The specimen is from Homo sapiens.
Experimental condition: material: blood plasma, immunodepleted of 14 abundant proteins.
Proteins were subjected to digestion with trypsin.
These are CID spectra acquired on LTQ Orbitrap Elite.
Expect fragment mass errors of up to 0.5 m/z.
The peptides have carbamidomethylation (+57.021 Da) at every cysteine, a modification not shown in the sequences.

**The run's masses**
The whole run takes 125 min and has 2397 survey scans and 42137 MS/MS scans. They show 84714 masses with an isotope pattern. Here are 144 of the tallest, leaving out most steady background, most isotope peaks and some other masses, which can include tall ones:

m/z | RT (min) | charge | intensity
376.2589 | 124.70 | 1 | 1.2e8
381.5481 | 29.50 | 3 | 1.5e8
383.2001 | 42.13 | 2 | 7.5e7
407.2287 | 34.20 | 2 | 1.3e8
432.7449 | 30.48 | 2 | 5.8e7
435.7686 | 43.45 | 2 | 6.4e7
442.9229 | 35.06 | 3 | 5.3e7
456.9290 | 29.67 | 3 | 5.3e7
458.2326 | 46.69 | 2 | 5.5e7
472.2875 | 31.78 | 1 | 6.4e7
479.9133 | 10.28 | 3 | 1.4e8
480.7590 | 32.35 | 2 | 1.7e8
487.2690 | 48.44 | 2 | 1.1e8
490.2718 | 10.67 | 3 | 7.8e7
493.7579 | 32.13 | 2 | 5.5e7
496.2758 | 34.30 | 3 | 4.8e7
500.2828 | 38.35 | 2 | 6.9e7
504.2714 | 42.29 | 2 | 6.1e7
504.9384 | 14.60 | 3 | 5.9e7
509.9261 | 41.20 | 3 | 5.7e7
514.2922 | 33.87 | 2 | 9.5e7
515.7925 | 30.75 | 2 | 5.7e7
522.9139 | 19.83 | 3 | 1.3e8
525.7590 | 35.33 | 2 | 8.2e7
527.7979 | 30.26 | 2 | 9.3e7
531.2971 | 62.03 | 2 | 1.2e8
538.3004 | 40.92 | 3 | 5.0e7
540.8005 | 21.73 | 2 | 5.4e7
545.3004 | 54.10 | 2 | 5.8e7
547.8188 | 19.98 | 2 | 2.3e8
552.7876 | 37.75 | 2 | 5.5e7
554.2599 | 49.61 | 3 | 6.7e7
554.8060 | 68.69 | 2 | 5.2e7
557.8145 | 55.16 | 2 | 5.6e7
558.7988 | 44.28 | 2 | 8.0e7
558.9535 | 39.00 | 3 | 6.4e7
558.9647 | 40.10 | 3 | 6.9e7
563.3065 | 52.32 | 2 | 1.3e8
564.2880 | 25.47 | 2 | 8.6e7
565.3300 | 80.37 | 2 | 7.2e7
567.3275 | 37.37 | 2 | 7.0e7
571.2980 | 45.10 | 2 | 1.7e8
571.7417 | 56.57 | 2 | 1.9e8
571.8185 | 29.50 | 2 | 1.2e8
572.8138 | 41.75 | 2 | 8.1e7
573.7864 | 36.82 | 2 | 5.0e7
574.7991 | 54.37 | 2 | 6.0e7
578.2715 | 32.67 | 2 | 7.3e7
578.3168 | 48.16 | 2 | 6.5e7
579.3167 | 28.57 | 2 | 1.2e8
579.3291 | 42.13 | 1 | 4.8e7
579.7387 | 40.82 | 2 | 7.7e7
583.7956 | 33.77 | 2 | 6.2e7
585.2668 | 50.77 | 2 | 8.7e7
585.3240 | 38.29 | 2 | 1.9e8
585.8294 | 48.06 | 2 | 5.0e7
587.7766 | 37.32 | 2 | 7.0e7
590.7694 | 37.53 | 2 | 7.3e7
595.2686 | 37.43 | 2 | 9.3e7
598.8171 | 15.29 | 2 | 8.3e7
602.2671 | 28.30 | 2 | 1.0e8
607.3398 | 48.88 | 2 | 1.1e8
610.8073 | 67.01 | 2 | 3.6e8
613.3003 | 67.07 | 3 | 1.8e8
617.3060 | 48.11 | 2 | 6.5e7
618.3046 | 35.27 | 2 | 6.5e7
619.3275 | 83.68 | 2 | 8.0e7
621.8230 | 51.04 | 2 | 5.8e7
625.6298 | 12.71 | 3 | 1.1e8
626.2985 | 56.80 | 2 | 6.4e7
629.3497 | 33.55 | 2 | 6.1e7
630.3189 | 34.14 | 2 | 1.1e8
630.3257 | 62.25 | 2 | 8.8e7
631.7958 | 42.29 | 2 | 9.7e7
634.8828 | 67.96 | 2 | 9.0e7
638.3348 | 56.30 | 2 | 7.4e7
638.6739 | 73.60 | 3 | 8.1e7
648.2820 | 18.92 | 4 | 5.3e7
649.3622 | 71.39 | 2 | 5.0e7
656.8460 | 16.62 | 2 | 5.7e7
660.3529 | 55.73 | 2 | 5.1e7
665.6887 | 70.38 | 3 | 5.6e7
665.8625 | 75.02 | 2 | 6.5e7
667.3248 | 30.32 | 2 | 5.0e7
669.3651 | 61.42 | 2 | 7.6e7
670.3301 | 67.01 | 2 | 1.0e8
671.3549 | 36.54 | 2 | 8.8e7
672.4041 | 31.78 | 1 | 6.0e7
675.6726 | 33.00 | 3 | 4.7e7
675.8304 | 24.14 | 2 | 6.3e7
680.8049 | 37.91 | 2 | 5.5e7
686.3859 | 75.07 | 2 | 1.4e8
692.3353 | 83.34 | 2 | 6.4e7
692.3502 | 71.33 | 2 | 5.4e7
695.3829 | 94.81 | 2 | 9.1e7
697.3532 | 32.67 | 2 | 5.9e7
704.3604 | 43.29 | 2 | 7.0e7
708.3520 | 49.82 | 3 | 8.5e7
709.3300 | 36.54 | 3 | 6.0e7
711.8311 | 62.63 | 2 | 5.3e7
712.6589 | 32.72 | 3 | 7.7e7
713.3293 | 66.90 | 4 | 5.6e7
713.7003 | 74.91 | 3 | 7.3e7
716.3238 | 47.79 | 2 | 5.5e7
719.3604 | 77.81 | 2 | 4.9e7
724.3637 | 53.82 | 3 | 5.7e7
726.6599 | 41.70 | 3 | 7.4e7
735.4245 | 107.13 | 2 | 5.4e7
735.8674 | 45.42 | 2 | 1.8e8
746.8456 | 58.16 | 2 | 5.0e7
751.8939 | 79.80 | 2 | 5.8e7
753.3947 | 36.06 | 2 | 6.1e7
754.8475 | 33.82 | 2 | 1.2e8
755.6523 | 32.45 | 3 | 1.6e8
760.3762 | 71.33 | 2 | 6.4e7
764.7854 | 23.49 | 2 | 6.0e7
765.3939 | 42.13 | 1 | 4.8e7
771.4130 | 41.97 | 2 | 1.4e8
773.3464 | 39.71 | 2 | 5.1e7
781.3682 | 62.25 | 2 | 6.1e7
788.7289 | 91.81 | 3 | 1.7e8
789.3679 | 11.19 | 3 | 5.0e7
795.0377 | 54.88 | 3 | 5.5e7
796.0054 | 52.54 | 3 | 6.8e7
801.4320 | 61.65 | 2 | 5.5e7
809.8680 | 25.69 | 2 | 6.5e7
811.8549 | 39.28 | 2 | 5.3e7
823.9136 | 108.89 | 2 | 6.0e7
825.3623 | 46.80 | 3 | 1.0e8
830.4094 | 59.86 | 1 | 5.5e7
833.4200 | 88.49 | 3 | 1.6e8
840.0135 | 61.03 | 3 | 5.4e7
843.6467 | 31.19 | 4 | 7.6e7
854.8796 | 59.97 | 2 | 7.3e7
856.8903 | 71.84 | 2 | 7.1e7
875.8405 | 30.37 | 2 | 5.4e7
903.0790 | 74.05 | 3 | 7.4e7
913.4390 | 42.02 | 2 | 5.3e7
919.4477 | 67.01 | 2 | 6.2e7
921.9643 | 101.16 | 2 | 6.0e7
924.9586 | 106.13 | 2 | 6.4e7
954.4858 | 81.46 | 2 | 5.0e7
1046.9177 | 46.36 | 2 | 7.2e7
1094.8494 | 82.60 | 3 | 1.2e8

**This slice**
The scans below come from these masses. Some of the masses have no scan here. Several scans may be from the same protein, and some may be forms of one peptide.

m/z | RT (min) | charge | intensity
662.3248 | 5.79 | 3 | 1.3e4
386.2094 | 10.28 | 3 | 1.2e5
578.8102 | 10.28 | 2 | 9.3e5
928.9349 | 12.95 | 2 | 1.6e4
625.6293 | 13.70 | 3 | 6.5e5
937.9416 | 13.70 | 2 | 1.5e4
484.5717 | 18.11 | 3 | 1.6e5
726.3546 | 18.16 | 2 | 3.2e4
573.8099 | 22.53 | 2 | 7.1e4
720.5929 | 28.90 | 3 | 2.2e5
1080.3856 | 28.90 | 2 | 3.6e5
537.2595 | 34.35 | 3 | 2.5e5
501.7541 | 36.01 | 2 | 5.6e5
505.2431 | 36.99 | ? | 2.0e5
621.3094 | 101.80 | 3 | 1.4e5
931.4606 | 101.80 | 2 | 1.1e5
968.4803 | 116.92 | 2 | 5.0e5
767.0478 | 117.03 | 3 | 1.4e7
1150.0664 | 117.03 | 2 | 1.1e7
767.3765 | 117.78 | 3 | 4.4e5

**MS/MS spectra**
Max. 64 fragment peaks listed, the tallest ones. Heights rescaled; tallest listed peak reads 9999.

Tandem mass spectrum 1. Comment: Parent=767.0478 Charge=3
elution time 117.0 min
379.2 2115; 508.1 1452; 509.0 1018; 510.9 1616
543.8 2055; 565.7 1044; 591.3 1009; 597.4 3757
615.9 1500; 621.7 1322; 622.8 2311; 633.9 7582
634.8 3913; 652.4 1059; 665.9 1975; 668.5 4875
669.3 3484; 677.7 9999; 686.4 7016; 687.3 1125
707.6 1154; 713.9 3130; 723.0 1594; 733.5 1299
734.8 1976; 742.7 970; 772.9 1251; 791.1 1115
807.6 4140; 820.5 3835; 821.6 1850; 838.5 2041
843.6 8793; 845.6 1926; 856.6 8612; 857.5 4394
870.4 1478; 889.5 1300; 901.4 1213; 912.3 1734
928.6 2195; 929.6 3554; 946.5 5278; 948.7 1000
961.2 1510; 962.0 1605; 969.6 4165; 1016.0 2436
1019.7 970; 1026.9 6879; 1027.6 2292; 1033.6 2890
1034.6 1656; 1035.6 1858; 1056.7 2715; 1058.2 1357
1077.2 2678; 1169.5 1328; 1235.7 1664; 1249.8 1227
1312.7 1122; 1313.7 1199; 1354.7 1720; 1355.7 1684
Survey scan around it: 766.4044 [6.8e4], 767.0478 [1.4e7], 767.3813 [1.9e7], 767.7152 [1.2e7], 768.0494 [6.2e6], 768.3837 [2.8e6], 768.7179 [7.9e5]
Proposed sequence: NDNDNIFLSPLSISTAFAMTK
Probability: 0.99
Annotation:
  379.2 y3
  597.4 y5
  668.5 y6
  856.6 y8
  969.6 y9
  1056.7 y10
  633.9 y12 2+
  677.7 y13 2+
  807.6 y15 2+
  1035.6 y19 2+
  686.4 b6
  946.5 b8
  1033.6 b9
  665.9 b12 2+
  961.2 b18 2+
  1026.9 b19 2+
  1077.2 b20 2+
  838.5 y8-H2O
  928.6 b8-H2O
  929.6 b8-NH3
  1312.7 b12-H2O
  687.3 b6 M+1
  857.5 y8 M+1
  1034.6 b9 M+1

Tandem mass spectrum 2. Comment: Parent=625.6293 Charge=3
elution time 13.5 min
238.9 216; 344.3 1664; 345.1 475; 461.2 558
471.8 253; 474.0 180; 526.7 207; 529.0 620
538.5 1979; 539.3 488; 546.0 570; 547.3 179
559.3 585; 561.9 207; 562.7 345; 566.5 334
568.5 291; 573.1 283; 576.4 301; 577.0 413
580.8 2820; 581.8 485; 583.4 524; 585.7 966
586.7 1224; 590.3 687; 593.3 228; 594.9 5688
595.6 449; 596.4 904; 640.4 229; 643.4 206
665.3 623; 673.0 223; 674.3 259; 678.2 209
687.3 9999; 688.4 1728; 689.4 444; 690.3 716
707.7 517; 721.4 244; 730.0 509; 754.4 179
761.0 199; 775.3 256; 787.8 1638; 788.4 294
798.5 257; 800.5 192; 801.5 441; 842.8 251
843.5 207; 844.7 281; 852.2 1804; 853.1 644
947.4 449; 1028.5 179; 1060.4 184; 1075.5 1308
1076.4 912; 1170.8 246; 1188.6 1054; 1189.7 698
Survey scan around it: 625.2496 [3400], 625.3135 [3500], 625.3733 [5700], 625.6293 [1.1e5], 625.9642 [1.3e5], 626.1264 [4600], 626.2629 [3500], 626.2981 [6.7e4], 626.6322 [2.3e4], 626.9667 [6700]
Proposed sequence: ATEDEGSEQKIPEATNR
Probability: 0.99
Annotation:
  461.2 y4
  590.3 y5
  687.3 y6
  344.3 y6 2+
  800.5 y7
  529.0 y9 2+
  593.3 y10 2+
  665.3 y12 2+
  730.0 y13 2+
  787.8 y14 2+
  852.2 y15 2+
  690.3 b7
  947.4 b9
  1075.5 b10
  538.5 b10 2+
  1188.6 b11
  594.9 b11 2+
  643.4 b12 2+
  585.7 b11-H2O 2+
  688.4 y6 M+1
  1076.4 b10 M+1
  1189.7 b11 M+1

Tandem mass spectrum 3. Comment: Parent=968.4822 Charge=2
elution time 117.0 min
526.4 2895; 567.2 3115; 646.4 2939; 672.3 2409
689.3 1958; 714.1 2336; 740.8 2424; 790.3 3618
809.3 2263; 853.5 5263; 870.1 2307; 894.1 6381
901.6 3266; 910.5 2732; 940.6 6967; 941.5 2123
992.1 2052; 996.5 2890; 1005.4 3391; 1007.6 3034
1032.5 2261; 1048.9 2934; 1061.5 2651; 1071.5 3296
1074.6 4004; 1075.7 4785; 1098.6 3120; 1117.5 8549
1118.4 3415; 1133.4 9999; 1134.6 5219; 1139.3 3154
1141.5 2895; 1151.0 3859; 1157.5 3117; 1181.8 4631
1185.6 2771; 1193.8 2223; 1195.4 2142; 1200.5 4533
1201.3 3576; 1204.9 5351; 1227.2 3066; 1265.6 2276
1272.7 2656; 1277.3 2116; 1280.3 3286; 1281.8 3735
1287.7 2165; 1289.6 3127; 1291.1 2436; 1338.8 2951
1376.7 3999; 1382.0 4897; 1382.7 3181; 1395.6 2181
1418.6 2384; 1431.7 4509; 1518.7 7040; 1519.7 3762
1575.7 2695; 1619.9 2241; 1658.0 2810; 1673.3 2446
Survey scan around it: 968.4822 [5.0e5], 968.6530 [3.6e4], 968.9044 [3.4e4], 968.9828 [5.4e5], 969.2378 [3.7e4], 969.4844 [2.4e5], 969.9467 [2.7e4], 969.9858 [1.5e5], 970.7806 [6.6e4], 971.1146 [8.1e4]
Proposed sequence: (fo)-AVLDVFEEGTEASAATAVK
Probability: 0.35
Annotation:
  1005.4 y11
  1134.6 y12
  526.4 b5
  1289.6 b12
  1376.7 b13
  1518.7 b15
  1619.9 b16
  1071.5 b10-H2O
  1200.5 b11-H2O
  1061.5 a10
  1201.3 b11-H2O M+1
  1519.7 b15 M+1

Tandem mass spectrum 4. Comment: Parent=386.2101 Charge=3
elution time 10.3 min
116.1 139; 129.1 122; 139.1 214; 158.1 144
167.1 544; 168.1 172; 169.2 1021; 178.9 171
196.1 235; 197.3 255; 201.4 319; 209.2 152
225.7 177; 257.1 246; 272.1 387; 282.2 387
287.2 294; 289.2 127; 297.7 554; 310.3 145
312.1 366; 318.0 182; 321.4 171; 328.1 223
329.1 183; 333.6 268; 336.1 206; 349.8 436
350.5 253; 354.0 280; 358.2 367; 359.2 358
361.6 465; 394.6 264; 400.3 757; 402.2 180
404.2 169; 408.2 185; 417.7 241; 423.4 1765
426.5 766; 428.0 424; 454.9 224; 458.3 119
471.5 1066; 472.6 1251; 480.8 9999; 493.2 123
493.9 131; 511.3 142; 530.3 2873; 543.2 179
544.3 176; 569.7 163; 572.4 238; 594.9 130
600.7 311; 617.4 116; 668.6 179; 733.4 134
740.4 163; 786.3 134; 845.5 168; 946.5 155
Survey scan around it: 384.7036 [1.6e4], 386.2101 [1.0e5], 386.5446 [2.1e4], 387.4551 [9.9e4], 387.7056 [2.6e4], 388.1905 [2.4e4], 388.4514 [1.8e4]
Proposed sequence: PVDICTAKPR
Probability: 0.99
Annotation:
  272.1 y2
  400.3 y3
  471.5 y4
  572.4 y5
  423.4 y7 2+
  480.8 y8 2+
  530.3 y9 2+
  197.3 b2
  312.1 b3
  169.2 a2

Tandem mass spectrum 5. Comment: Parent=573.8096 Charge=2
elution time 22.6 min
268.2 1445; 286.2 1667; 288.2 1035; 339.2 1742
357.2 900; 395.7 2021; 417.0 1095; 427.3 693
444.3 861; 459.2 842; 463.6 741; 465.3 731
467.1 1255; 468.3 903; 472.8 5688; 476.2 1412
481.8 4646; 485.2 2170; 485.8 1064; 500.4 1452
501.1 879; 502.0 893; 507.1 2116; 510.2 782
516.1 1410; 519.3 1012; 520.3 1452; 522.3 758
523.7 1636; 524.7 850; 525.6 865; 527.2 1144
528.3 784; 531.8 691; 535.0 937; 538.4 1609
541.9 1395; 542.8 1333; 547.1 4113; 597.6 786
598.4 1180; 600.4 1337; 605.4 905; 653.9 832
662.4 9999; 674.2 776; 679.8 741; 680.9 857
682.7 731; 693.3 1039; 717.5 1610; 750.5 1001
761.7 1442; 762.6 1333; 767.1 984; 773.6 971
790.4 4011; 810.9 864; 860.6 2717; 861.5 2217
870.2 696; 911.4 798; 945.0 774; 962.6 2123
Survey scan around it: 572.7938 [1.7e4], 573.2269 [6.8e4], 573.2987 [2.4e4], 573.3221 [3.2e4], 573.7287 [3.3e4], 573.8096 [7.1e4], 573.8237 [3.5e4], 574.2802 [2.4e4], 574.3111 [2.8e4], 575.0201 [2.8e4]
Proposed sequence: ALTAQGTSELR
Probability: 0.99
Annotation:
  288.2 y2
  605.4 y5
  662.4 y6
  790.4 y7
  395.7 y7 2+
  962.6 y9
  481.8 y9 2+
  538.4 y10 2+
  286.2 b3
  357.2 b4
  485.2 b5
  472.8 y9-H2O 2+
  268.2 b3-H2O
  339.2 b4-H2O

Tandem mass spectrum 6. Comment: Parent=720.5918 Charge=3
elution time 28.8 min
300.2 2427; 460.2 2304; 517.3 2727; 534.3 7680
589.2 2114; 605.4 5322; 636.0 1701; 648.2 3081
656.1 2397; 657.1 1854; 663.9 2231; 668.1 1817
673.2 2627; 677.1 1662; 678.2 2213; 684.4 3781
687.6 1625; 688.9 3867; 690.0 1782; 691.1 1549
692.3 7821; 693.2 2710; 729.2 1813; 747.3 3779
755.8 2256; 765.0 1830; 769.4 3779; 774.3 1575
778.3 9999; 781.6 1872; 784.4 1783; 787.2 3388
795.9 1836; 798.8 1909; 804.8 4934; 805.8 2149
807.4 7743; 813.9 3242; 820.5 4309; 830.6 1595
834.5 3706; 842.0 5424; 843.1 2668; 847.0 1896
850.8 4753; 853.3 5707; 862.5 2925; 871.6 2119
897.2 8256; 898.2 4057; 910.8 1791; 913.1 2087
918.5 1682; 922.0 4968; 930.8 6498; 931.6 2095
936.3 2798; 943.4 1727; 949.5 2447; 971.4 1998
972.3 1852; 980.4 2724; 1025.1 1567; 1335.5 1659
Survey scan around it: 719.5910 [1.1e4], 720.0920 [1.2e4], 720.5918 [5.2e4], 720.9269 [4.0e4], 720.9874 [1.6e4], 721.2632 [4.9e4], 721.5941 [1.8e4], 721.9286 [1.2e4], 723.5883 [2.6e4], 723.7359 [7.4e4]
Proposed sequence: SLVCN(deam)GDSDCDEDSADEDR
Probability: 0.95
Annotation:
  534.3 y4
  605.4 y5
  692.3 y6
  807.4 y7
  936.3 y8
  663.9 y11 2+
  765.0 y13 2+
  850.8 y15 2+
  930.8 y16 2+
  980.4 y17 2+
  300.2 b3
  460.2 b4
  747.3 b7
  834.5 b8
  949.5 b9
  778.3 b14 2+
  813.9 b15 2+
  871.6 b16 2+
  918.5 y8-H2O
  755.8 y13-H2O 2+
  784.4 y14-H2O 2+
  971.4 y17-H2O 2+
  1335.5 b12-H2O
  769.4 b14-H2O 2+
  804.8 b15-H2O 2+
  862.5 b16-H2O 2+
  517.3 y9-H2O 2+ or y4-NH3
  693.2 y6 M+1

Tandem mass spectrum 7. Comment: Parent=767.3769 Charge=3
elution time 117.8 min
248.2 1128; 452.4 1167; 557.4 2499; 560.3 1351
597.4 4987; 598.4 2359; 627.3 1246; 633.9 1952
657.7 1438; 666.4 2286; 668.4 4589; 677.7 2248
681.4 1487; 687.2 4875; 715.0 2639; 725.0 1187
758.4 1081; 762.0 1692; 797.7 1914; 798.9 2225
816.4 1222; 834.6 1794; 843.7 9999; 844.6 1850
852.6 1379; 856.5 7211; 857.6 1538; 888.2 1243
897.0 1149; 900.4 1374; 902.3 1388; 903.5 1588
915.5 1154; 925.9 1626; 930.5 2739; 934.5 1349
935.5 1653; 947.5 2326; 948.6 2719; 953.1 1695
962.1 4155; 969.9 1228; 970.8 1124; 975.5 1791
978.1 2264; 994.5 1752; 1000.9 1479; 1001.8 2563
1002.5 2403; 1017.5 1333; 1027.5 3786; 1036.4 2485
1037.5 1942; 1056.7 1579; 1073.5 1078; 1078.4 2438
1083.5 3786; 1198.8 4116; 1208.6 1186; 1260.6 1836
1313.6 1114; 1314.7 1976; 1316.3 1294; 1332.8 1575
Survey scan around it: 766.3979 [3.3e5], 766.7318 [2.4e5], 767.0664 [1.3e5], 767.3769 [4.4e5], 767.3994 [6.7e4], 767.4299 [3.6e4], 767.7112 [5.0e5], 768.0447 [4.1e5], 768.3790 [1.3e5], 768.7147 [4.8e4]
Proposed sequence: N(deam)DNDNIFLSPLSISTAFAMTK
Probability: 0.35
Other contenders: NDN(deam)DNIFLSPLSISTAFAMTK (prob. 0.35); NDNDN(deam)IFLSPLSISTAFAMTK (prob. 0.25)
Annotation (best match):
  248.2 y2
  597.4 y5
  668.4 y6
  856.5 y8
  1056.7 y10
  633.9 y12 2+
  677.7 y13 2+
  687.2 b6
  947.5 b8
  666.4 b12 2+
  852.6 b16 2+
  725.0 y14-H2O 2+
  816.4 b7-H2O
  1313.6 b12-H2O
  843.7 b16-H2O 2+
  598.4 y5 M+1
  857.6 y8 M+1

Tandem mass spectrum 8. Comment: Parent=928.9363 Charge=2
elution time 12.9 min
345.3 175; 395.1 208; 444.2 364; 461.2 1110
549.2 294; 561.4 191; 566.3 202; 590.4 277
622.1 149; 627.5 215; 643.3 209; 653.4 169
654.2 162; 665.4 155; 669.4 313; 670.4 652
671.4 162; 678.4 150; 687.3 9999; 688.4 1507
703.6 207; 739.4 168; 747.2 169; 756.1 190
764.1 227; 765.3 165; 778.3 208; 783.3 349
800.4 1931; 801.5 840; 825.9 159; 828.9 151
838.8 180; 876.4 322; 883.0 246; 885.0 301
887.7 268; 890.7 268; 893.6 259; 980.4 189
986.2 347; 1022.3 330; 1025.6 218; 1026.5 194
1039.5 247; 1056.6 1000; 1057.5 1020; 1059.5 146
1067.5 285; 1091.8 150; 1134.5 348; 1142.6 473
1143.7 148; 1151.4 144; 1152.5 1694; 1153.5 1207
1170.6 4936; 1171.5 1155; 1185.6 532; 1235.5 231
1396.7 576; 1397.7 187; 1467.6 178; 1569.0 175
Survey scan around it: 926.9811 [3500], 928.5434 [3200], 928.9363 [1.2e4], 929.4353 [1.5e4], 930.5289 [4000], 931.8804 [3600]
Relative to scan 2, the neutral mass is about 18.01 Da lighter. Recurring here: that scan's y4, y5, y6 and y7. Shifted by that mass: scan 2's b10 to 1057.5, b11 to 1170.6.
Proposed sequence: ATED(-h2o)EGSEQKIPEATNR
Probability: 0.60
Other contenders: ATEDEGS(-h2o)EQKIPEATNR (prob. 0.10); ATEDE(-h2o)GSEQKIPEATNR (prob. 0.10); AT(-h2o)EDEGSEQKIPEATNR (prob. 0.05)
Annotation (best match):
  461.2 y4
  590.4 y5
  687.3 y6
  800.4 y7
  1056.6 y9
  1185.6 y10
  893.6 y16 2+
  1057.5 b10
  1170.6 b11
  1396.7 b13
  444.2 y4-NH3
  669.4 y6-H2O
  670.4 y6-NH3
  1152.5 b11-H2O
  1142.6 a11
  671.4 y6-NH3 M+1
  688.4 y6 M+1
  801.5 y7 M+1
  1171.5 b11 M+1
  1397.7 b13 M+1

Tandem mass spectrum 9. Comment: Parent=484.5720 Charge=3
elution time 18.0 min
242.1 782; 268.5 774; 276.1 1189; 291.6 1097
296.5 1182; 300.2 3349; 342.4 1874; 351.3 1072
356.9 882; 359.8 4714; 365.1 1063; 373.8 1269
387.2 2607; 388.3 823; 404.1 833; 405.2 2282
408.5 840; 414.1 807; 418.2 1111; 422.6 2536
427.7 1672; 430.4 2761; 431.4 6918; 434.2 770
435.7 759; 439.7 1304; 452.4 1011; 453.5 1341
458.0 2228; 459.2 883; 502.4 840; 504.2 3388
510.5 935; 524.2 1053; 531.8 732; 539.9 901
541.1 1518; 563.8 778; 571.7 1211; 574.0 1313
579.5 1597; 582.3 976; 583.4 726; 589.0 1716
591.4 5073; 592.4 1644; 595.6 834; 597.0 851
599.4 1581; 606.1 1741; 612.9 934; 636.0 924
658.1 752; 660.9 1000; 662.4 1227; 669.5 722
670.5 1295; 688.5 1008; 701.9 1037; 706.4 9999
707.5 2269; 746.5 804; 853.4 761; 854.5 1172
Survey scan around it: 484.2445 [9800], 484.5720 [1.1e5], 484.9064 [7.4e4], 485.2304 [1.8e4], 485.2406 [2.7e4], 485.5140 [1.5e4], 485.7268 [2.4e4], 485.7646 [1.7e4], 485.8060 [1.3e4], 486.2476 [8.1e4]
Proposed sequence: LKQNDFN(deam)SVEEK
Probability: 0.98
Annotation:
  276.1 y2
  405.2 y3
  504.2 y4
  591.4 y5
  706.4 y6
  853.4 y7
  606.1 y10 2+
  242.1 b2
  599.4 b5
  300.2 b5 2+
  746.5 b6
  373.8 b6 2+
  431.4 b7 2+
  524.2 b9 2+
  589.0 b10 2+
  387.2 y3-H2O
  582.3 b5-NH3
  388.3 y3-H2O M+1
  592.4 y5 M+1
  707.5 y6 M+1

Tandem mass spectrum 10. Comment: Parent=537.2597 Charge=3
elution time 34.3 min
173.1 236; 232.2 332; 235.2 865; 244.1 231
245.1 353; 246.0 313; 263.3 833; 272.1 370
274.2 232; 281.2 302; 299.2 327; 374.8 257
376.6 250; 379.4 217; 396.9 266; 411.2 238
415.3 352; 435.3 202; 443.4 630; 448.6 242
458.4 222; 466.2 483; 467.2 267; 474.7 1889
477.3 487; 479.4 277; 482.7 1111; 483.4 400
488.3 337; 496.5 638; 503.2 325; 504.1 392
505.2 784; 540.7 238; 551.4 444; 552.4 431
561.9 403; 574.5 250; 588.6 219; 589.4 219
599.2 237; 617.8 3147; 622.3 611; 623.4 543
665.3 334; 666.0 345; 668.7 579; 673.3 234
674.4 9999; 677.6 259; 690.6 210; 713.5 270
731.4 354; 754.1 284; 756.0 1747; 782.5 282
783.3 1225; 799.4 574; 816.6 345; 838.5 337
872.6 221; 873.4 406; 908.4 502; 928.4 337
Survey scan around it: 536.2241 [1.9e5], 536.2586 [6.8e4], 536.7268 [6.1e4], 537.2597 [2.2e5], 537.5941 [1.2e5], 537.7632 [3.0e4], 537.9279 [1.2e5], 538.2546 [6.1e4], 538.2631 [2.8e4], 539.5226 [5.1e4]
Proposed sequence: M(ox)DLSVLPNNNHPDK
Probability: 0.95
Annotation:
  496.5 y4
  838.5 y7
  574.5 y10 2+
  617.8 y11 2+
  674.4 y12 2+
  263.3 b2
  235.2 a2
  482.7 y13-H2O 3+ or y13-NH3 3+

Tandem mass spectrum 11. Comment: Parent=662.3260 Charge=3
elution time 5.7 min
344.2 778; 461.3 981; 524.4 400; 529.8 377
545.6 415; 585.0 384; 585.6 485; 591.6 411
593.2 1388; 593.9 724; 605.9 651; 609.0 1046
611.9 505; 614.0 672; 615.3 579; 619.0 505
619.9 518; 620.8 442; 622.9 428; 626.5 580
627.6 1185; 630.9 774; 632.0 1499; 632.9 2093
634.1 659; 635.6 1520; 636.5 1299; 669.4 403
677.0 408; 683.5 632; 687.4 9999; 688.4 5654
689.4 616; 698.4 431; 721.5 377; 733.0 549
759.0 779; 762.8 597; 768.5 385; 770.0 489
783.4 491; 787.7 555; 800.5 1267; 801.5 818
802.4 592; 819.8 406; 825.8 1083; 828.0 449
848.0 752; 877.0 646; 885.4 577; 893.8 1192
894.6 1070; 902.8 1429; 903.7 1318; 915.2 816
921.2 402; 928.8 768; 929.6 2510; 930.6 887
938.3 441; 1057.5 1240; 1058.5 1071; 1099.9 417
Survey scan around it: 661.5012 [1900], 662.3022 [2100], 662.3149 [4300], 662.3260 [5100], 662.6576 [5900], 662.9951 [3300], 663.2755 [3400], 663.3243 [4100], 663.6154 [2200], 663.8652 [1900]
Proposed sequence: no reliable match

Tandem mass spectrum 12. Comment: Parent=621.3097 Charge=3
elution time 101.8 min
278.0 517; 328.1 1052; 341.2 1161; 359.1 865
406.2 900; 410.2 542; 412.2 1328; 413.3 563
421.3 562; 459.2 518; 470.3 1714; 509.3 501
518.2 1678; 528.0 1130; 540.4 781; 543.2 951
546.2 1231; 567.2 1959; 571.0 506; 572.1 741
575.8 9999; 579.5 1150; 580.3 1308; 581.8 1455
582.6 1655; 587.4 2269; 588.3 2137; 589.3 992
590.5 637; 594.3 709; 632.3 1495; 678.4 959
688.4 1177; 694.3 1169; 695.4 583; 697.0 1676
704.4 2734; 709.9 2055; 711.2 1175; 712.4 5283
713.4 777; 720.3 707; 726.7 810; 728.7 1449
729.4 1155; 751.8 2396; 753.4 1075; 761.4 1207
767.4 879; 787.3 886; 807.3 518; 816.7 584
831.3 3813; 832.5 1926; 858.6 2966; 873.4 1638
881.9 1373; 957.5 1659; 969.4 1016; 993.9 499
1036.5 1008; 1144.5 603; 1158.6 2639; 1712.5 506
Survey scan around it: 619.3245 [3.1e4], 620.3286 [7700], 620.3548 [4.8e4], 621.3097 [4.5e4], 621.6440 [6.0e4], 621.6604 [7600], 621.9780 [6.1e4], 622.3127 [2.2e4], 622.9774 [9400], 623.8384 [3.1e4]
Proposed sequence: LDLQEINNW(diox)VQAQMK
Probability: 0.85
Annotation:
  278.0 y2
  406.2 y3
  704.4 y6
  1036.5 y8
  575.8 y9 2+
  632.3 y10 2+
  697.0 y11 2+
  470.3 b4
  712.4 b6
  1158.6 b9
  728.7 b12 2+
  858.6 b14 2+
  459.2 y4-H2O
  587.4 y5-H2O
  694.3 b6-H2O
  571.0 b9-H2O 2+
  713.4 b6 M+1

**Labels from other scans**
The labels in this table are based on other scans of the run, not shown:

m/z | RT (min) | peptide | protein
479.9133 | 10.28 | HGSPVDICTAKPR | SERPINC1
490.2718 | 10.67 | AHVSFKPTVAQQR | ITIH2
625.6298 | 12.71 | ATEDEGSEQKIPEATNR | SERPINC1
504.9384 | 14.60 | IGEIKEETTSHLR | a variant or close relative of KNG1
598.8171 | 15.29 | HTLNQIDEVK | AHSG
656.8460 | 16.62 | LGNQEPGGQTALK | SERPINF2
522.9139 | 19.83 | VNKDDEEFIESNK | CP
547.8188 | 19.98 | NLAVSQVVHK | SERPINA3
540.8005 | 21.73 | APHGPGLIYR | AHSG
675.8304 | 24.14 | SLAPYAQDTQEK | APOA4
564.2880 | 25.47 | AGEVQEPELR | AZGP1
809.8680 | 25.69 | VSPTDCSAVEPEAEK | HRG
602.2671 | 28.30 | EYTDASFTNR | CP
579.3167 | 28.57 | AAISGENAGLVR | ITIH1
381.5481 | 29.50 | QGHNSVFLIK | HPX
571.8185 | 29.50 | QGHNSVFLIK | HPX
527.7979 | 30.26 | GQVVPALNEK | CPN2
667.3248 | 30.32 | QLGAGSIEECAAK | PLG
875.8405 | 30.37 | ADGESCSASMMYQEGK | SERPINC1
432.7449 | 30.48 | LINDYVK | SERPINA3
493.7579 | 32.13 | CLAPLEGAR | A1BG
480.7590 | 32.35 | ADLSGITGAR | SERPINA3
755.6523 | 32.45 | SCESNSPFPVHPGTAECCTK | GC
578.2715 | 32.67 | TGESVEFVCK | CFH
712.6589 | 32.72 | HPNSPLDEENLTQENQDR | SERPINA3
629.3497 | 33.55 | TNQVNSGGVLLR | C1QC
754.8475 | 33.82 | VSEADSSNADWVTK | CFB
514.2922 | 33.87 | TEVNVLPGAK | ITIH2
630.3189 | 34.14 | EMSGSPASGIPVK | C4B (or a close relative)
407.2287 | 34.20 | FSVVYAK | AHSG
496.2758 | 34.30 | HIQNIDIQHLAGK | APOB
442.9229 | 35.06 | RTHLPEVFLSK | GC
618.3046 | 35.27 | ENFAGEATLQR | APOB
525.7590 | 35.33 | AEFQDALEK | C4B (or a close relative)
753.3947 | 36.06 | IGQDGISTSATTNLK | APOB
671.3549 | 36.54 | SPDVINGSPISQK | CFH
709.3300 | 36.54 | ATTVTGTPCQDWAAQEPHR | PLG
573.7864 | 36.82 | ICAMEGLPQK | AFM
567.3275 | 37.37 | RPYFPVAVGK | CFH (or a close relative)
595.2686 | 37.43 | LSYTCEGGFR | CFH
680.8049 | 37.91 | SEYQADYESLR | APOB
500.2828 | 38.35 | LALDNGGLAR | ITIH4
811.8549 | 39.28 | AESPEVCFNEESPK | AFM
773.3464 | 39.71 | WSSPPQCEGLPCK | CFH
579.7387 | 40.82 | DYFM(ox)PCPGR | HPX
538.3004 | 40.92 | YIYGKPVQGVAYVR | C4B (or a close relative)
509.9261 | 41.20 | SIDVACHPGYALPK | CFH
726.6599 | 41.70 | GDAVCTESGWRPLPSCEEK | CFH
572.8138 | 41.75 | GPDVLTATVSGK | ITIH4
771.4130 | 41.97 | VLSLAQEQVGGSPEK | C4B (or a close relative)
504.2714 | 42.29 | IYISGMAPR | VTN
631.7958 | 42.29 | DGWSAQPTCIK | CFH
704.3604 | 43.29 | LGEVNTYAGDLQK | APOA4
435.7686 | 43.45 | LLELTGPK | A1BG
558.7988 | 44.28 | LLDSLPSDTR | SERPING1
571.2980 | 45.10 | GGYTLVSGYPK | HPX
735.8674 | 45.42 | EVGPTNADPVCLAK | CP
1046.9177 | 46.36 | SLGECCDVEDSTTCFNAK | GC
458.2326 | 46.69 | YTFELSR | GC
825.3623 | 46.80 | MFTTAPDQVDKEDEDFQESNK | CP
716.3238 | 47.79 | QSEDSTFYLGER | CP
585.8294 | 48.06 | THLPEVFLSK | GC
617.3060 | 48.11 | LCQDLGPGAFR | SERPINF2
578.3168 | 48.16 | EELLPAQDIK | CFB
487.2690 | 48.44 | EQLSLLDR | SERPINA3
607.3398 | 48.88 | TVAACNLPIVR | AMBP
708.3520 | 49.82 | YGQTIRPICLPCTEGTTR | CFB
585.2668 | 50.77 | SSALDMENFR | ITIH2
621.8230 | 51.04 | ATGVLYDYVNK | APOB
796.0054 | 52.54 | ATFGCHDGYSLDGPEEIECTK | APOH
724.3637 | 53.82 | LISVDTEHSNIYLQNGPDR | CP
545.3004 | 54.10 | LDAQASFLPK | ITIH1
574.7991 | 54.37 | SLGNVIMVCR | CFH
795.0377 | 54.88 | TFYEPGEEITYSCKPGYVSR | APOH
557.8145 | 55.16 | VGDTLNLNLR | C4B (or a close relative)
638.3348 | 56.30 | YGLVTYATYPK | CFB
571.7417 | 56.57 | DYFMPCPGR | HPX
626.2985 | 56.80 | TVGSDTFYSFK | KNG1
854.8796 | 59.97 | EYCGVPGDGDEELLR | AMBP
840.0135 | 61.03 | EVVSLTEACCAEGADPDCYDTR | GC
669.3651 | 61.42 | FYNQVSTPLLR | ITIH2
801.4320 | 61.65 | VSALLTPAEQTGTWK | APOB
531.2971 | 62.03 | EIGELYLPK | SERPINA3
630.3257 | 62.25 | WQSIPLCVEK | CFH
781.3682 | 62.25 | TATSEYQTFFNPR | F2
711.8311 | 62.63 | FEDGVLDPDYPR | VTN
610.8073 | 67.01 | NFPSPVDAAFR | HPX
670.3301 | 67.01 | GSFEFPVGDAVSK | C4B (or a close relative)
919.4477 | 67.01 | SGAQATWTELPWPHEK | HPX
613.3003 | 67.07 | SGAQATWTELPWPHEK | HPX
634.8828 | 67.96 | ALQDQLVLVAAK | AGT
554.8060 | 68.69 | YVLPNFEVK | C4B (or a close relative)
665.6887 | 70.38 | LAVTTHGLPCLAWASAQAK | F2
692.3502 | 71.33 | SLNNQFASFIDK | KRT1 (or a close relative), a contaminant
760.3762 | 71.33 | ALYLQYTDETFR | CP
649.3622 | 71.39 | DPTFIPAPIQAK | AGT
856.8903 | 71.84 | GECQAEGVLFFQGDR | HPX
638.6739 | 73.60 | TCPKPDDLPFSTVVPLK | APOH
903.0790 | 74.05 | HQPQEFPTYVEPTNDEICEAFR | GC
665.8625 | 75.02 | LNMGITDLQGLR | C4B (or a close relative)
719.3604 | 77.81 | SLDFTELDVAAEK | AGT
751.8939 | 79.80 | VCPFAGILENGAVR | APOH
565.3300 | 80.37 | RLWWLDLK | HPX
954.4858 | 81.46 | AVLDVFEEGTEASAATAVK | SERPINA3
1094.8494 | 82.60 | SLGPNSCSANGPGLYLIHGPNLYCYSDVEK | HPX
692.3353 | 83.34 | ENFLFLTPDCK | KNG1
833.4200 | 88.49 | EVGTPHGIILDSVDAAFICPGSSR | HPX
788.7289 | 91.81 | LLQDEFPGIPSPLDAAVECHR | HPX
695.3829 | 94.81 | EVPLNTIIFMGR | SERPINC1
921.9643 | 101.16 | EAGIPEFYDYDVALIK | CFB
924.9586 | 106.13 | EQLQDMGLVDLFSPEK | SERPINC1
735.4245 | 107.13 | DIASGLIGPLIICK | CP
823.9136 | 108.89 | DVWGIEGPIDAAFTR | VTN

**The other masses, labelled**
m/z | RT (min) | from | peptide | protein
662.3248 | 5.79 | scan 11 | unlabelled | -
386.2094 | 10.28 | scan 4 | PVDICTAKPR | SERPINC1
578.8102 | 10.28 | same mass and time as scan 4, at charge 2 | PVDICTAKPR | SERPINC1
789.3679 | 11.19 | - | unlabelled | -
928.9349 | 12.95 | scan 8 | ATED(-h2o)EGSEQKIPEATNR (site uncertain) | SERPINC1
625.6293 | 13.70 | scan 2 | ATEDEGSEQKIPEATNR | SERPINC1
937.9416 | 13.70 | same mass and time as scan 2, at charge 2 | ATEDEGSEQKIPEATNR | SERPINC1
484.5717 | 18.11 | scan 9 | LKQNDFN(deam)SVEEK | C7
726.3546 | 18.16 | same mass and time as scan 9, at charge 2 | LKQNDFN(deam)SVEEK | C7
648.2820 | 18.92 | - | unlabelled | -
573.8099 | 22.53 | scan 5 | ALTAQGTSELR | FCN2
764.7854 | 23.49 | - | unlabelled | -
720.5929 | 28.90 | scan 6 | SLVCN(deam)GDSDCDEDSADEDR | C7
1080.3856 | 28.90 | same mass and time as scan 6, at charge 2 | SLVCN(deam)GDSDCDEDSADEDR | C7
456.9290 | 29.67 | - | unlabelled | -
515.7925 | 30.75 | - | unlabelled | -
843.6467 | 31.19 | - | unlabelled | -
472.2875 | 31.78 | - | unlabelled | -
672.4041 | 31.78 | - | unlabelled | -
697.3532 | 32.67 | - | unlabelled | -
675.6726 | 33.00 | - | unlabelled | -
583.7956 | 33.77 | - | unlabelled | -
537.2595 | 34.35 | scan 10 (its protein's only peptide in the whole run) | M(ox)DLSVLPNNNHPDK | MINAR2 (rests on one peptide)
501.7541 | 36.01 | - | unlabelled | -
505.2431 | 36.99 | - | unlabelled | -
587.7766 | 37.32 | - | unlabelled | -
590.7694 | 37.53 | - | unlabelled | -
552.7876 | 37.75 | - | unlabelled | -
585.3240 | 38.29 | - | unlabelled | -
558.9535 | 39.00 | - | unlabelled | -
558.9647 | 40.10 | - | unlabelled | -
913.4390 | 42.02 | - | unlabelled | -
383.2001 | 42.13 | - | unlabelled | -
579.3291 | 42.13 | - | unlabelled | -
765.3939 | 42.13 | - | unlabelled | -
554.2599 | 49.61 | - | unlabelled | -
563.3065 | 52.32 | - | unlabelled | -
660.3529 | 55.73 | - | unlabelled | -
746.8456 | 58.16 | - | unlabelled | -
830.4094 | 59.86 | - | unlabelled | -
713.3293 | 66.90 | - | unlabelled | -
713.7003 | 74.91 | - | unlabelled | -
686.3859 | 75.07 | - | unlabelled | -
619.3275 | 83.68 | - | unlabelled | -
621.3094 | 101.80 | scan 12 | LDLQEINNW(diox)VQAQMK | SERPINF1
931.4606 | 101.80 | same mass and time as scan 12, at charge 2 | LDLQEINNW(diox)VQAQMK | SERPINF1
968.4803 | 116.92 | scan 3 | (fo)-AVLDVFEEGTEASAATAVK (only a guess) | SERPINA3, if the peptide is right
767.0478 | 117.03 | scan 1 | NDNDNIFLSPLSISTAFAMTK | SERPINC1
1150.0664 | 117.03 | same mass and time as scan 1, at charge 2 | NDNDNIFLSPLSISTAFAMTK | SERPINC1
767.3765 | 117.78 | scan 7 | N(deam)DNDNIFLSPLSISTAFAMTK (site uncertain) | SERPINC1
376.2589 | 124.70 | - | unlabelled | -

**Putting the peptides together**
- Scans 1, 2, 4, 7 and 8: 3 peptides of Antithrombin-III (SERPINC1, P01008). These scans cover residues 36-45, 62-78 and 103-123 of its 464 residues.
- Scans 6 and 9: 2 peptides of Complement component C7 (C7, P10643). These scans cover residues 100-118 and 324-335 of its 843 residues.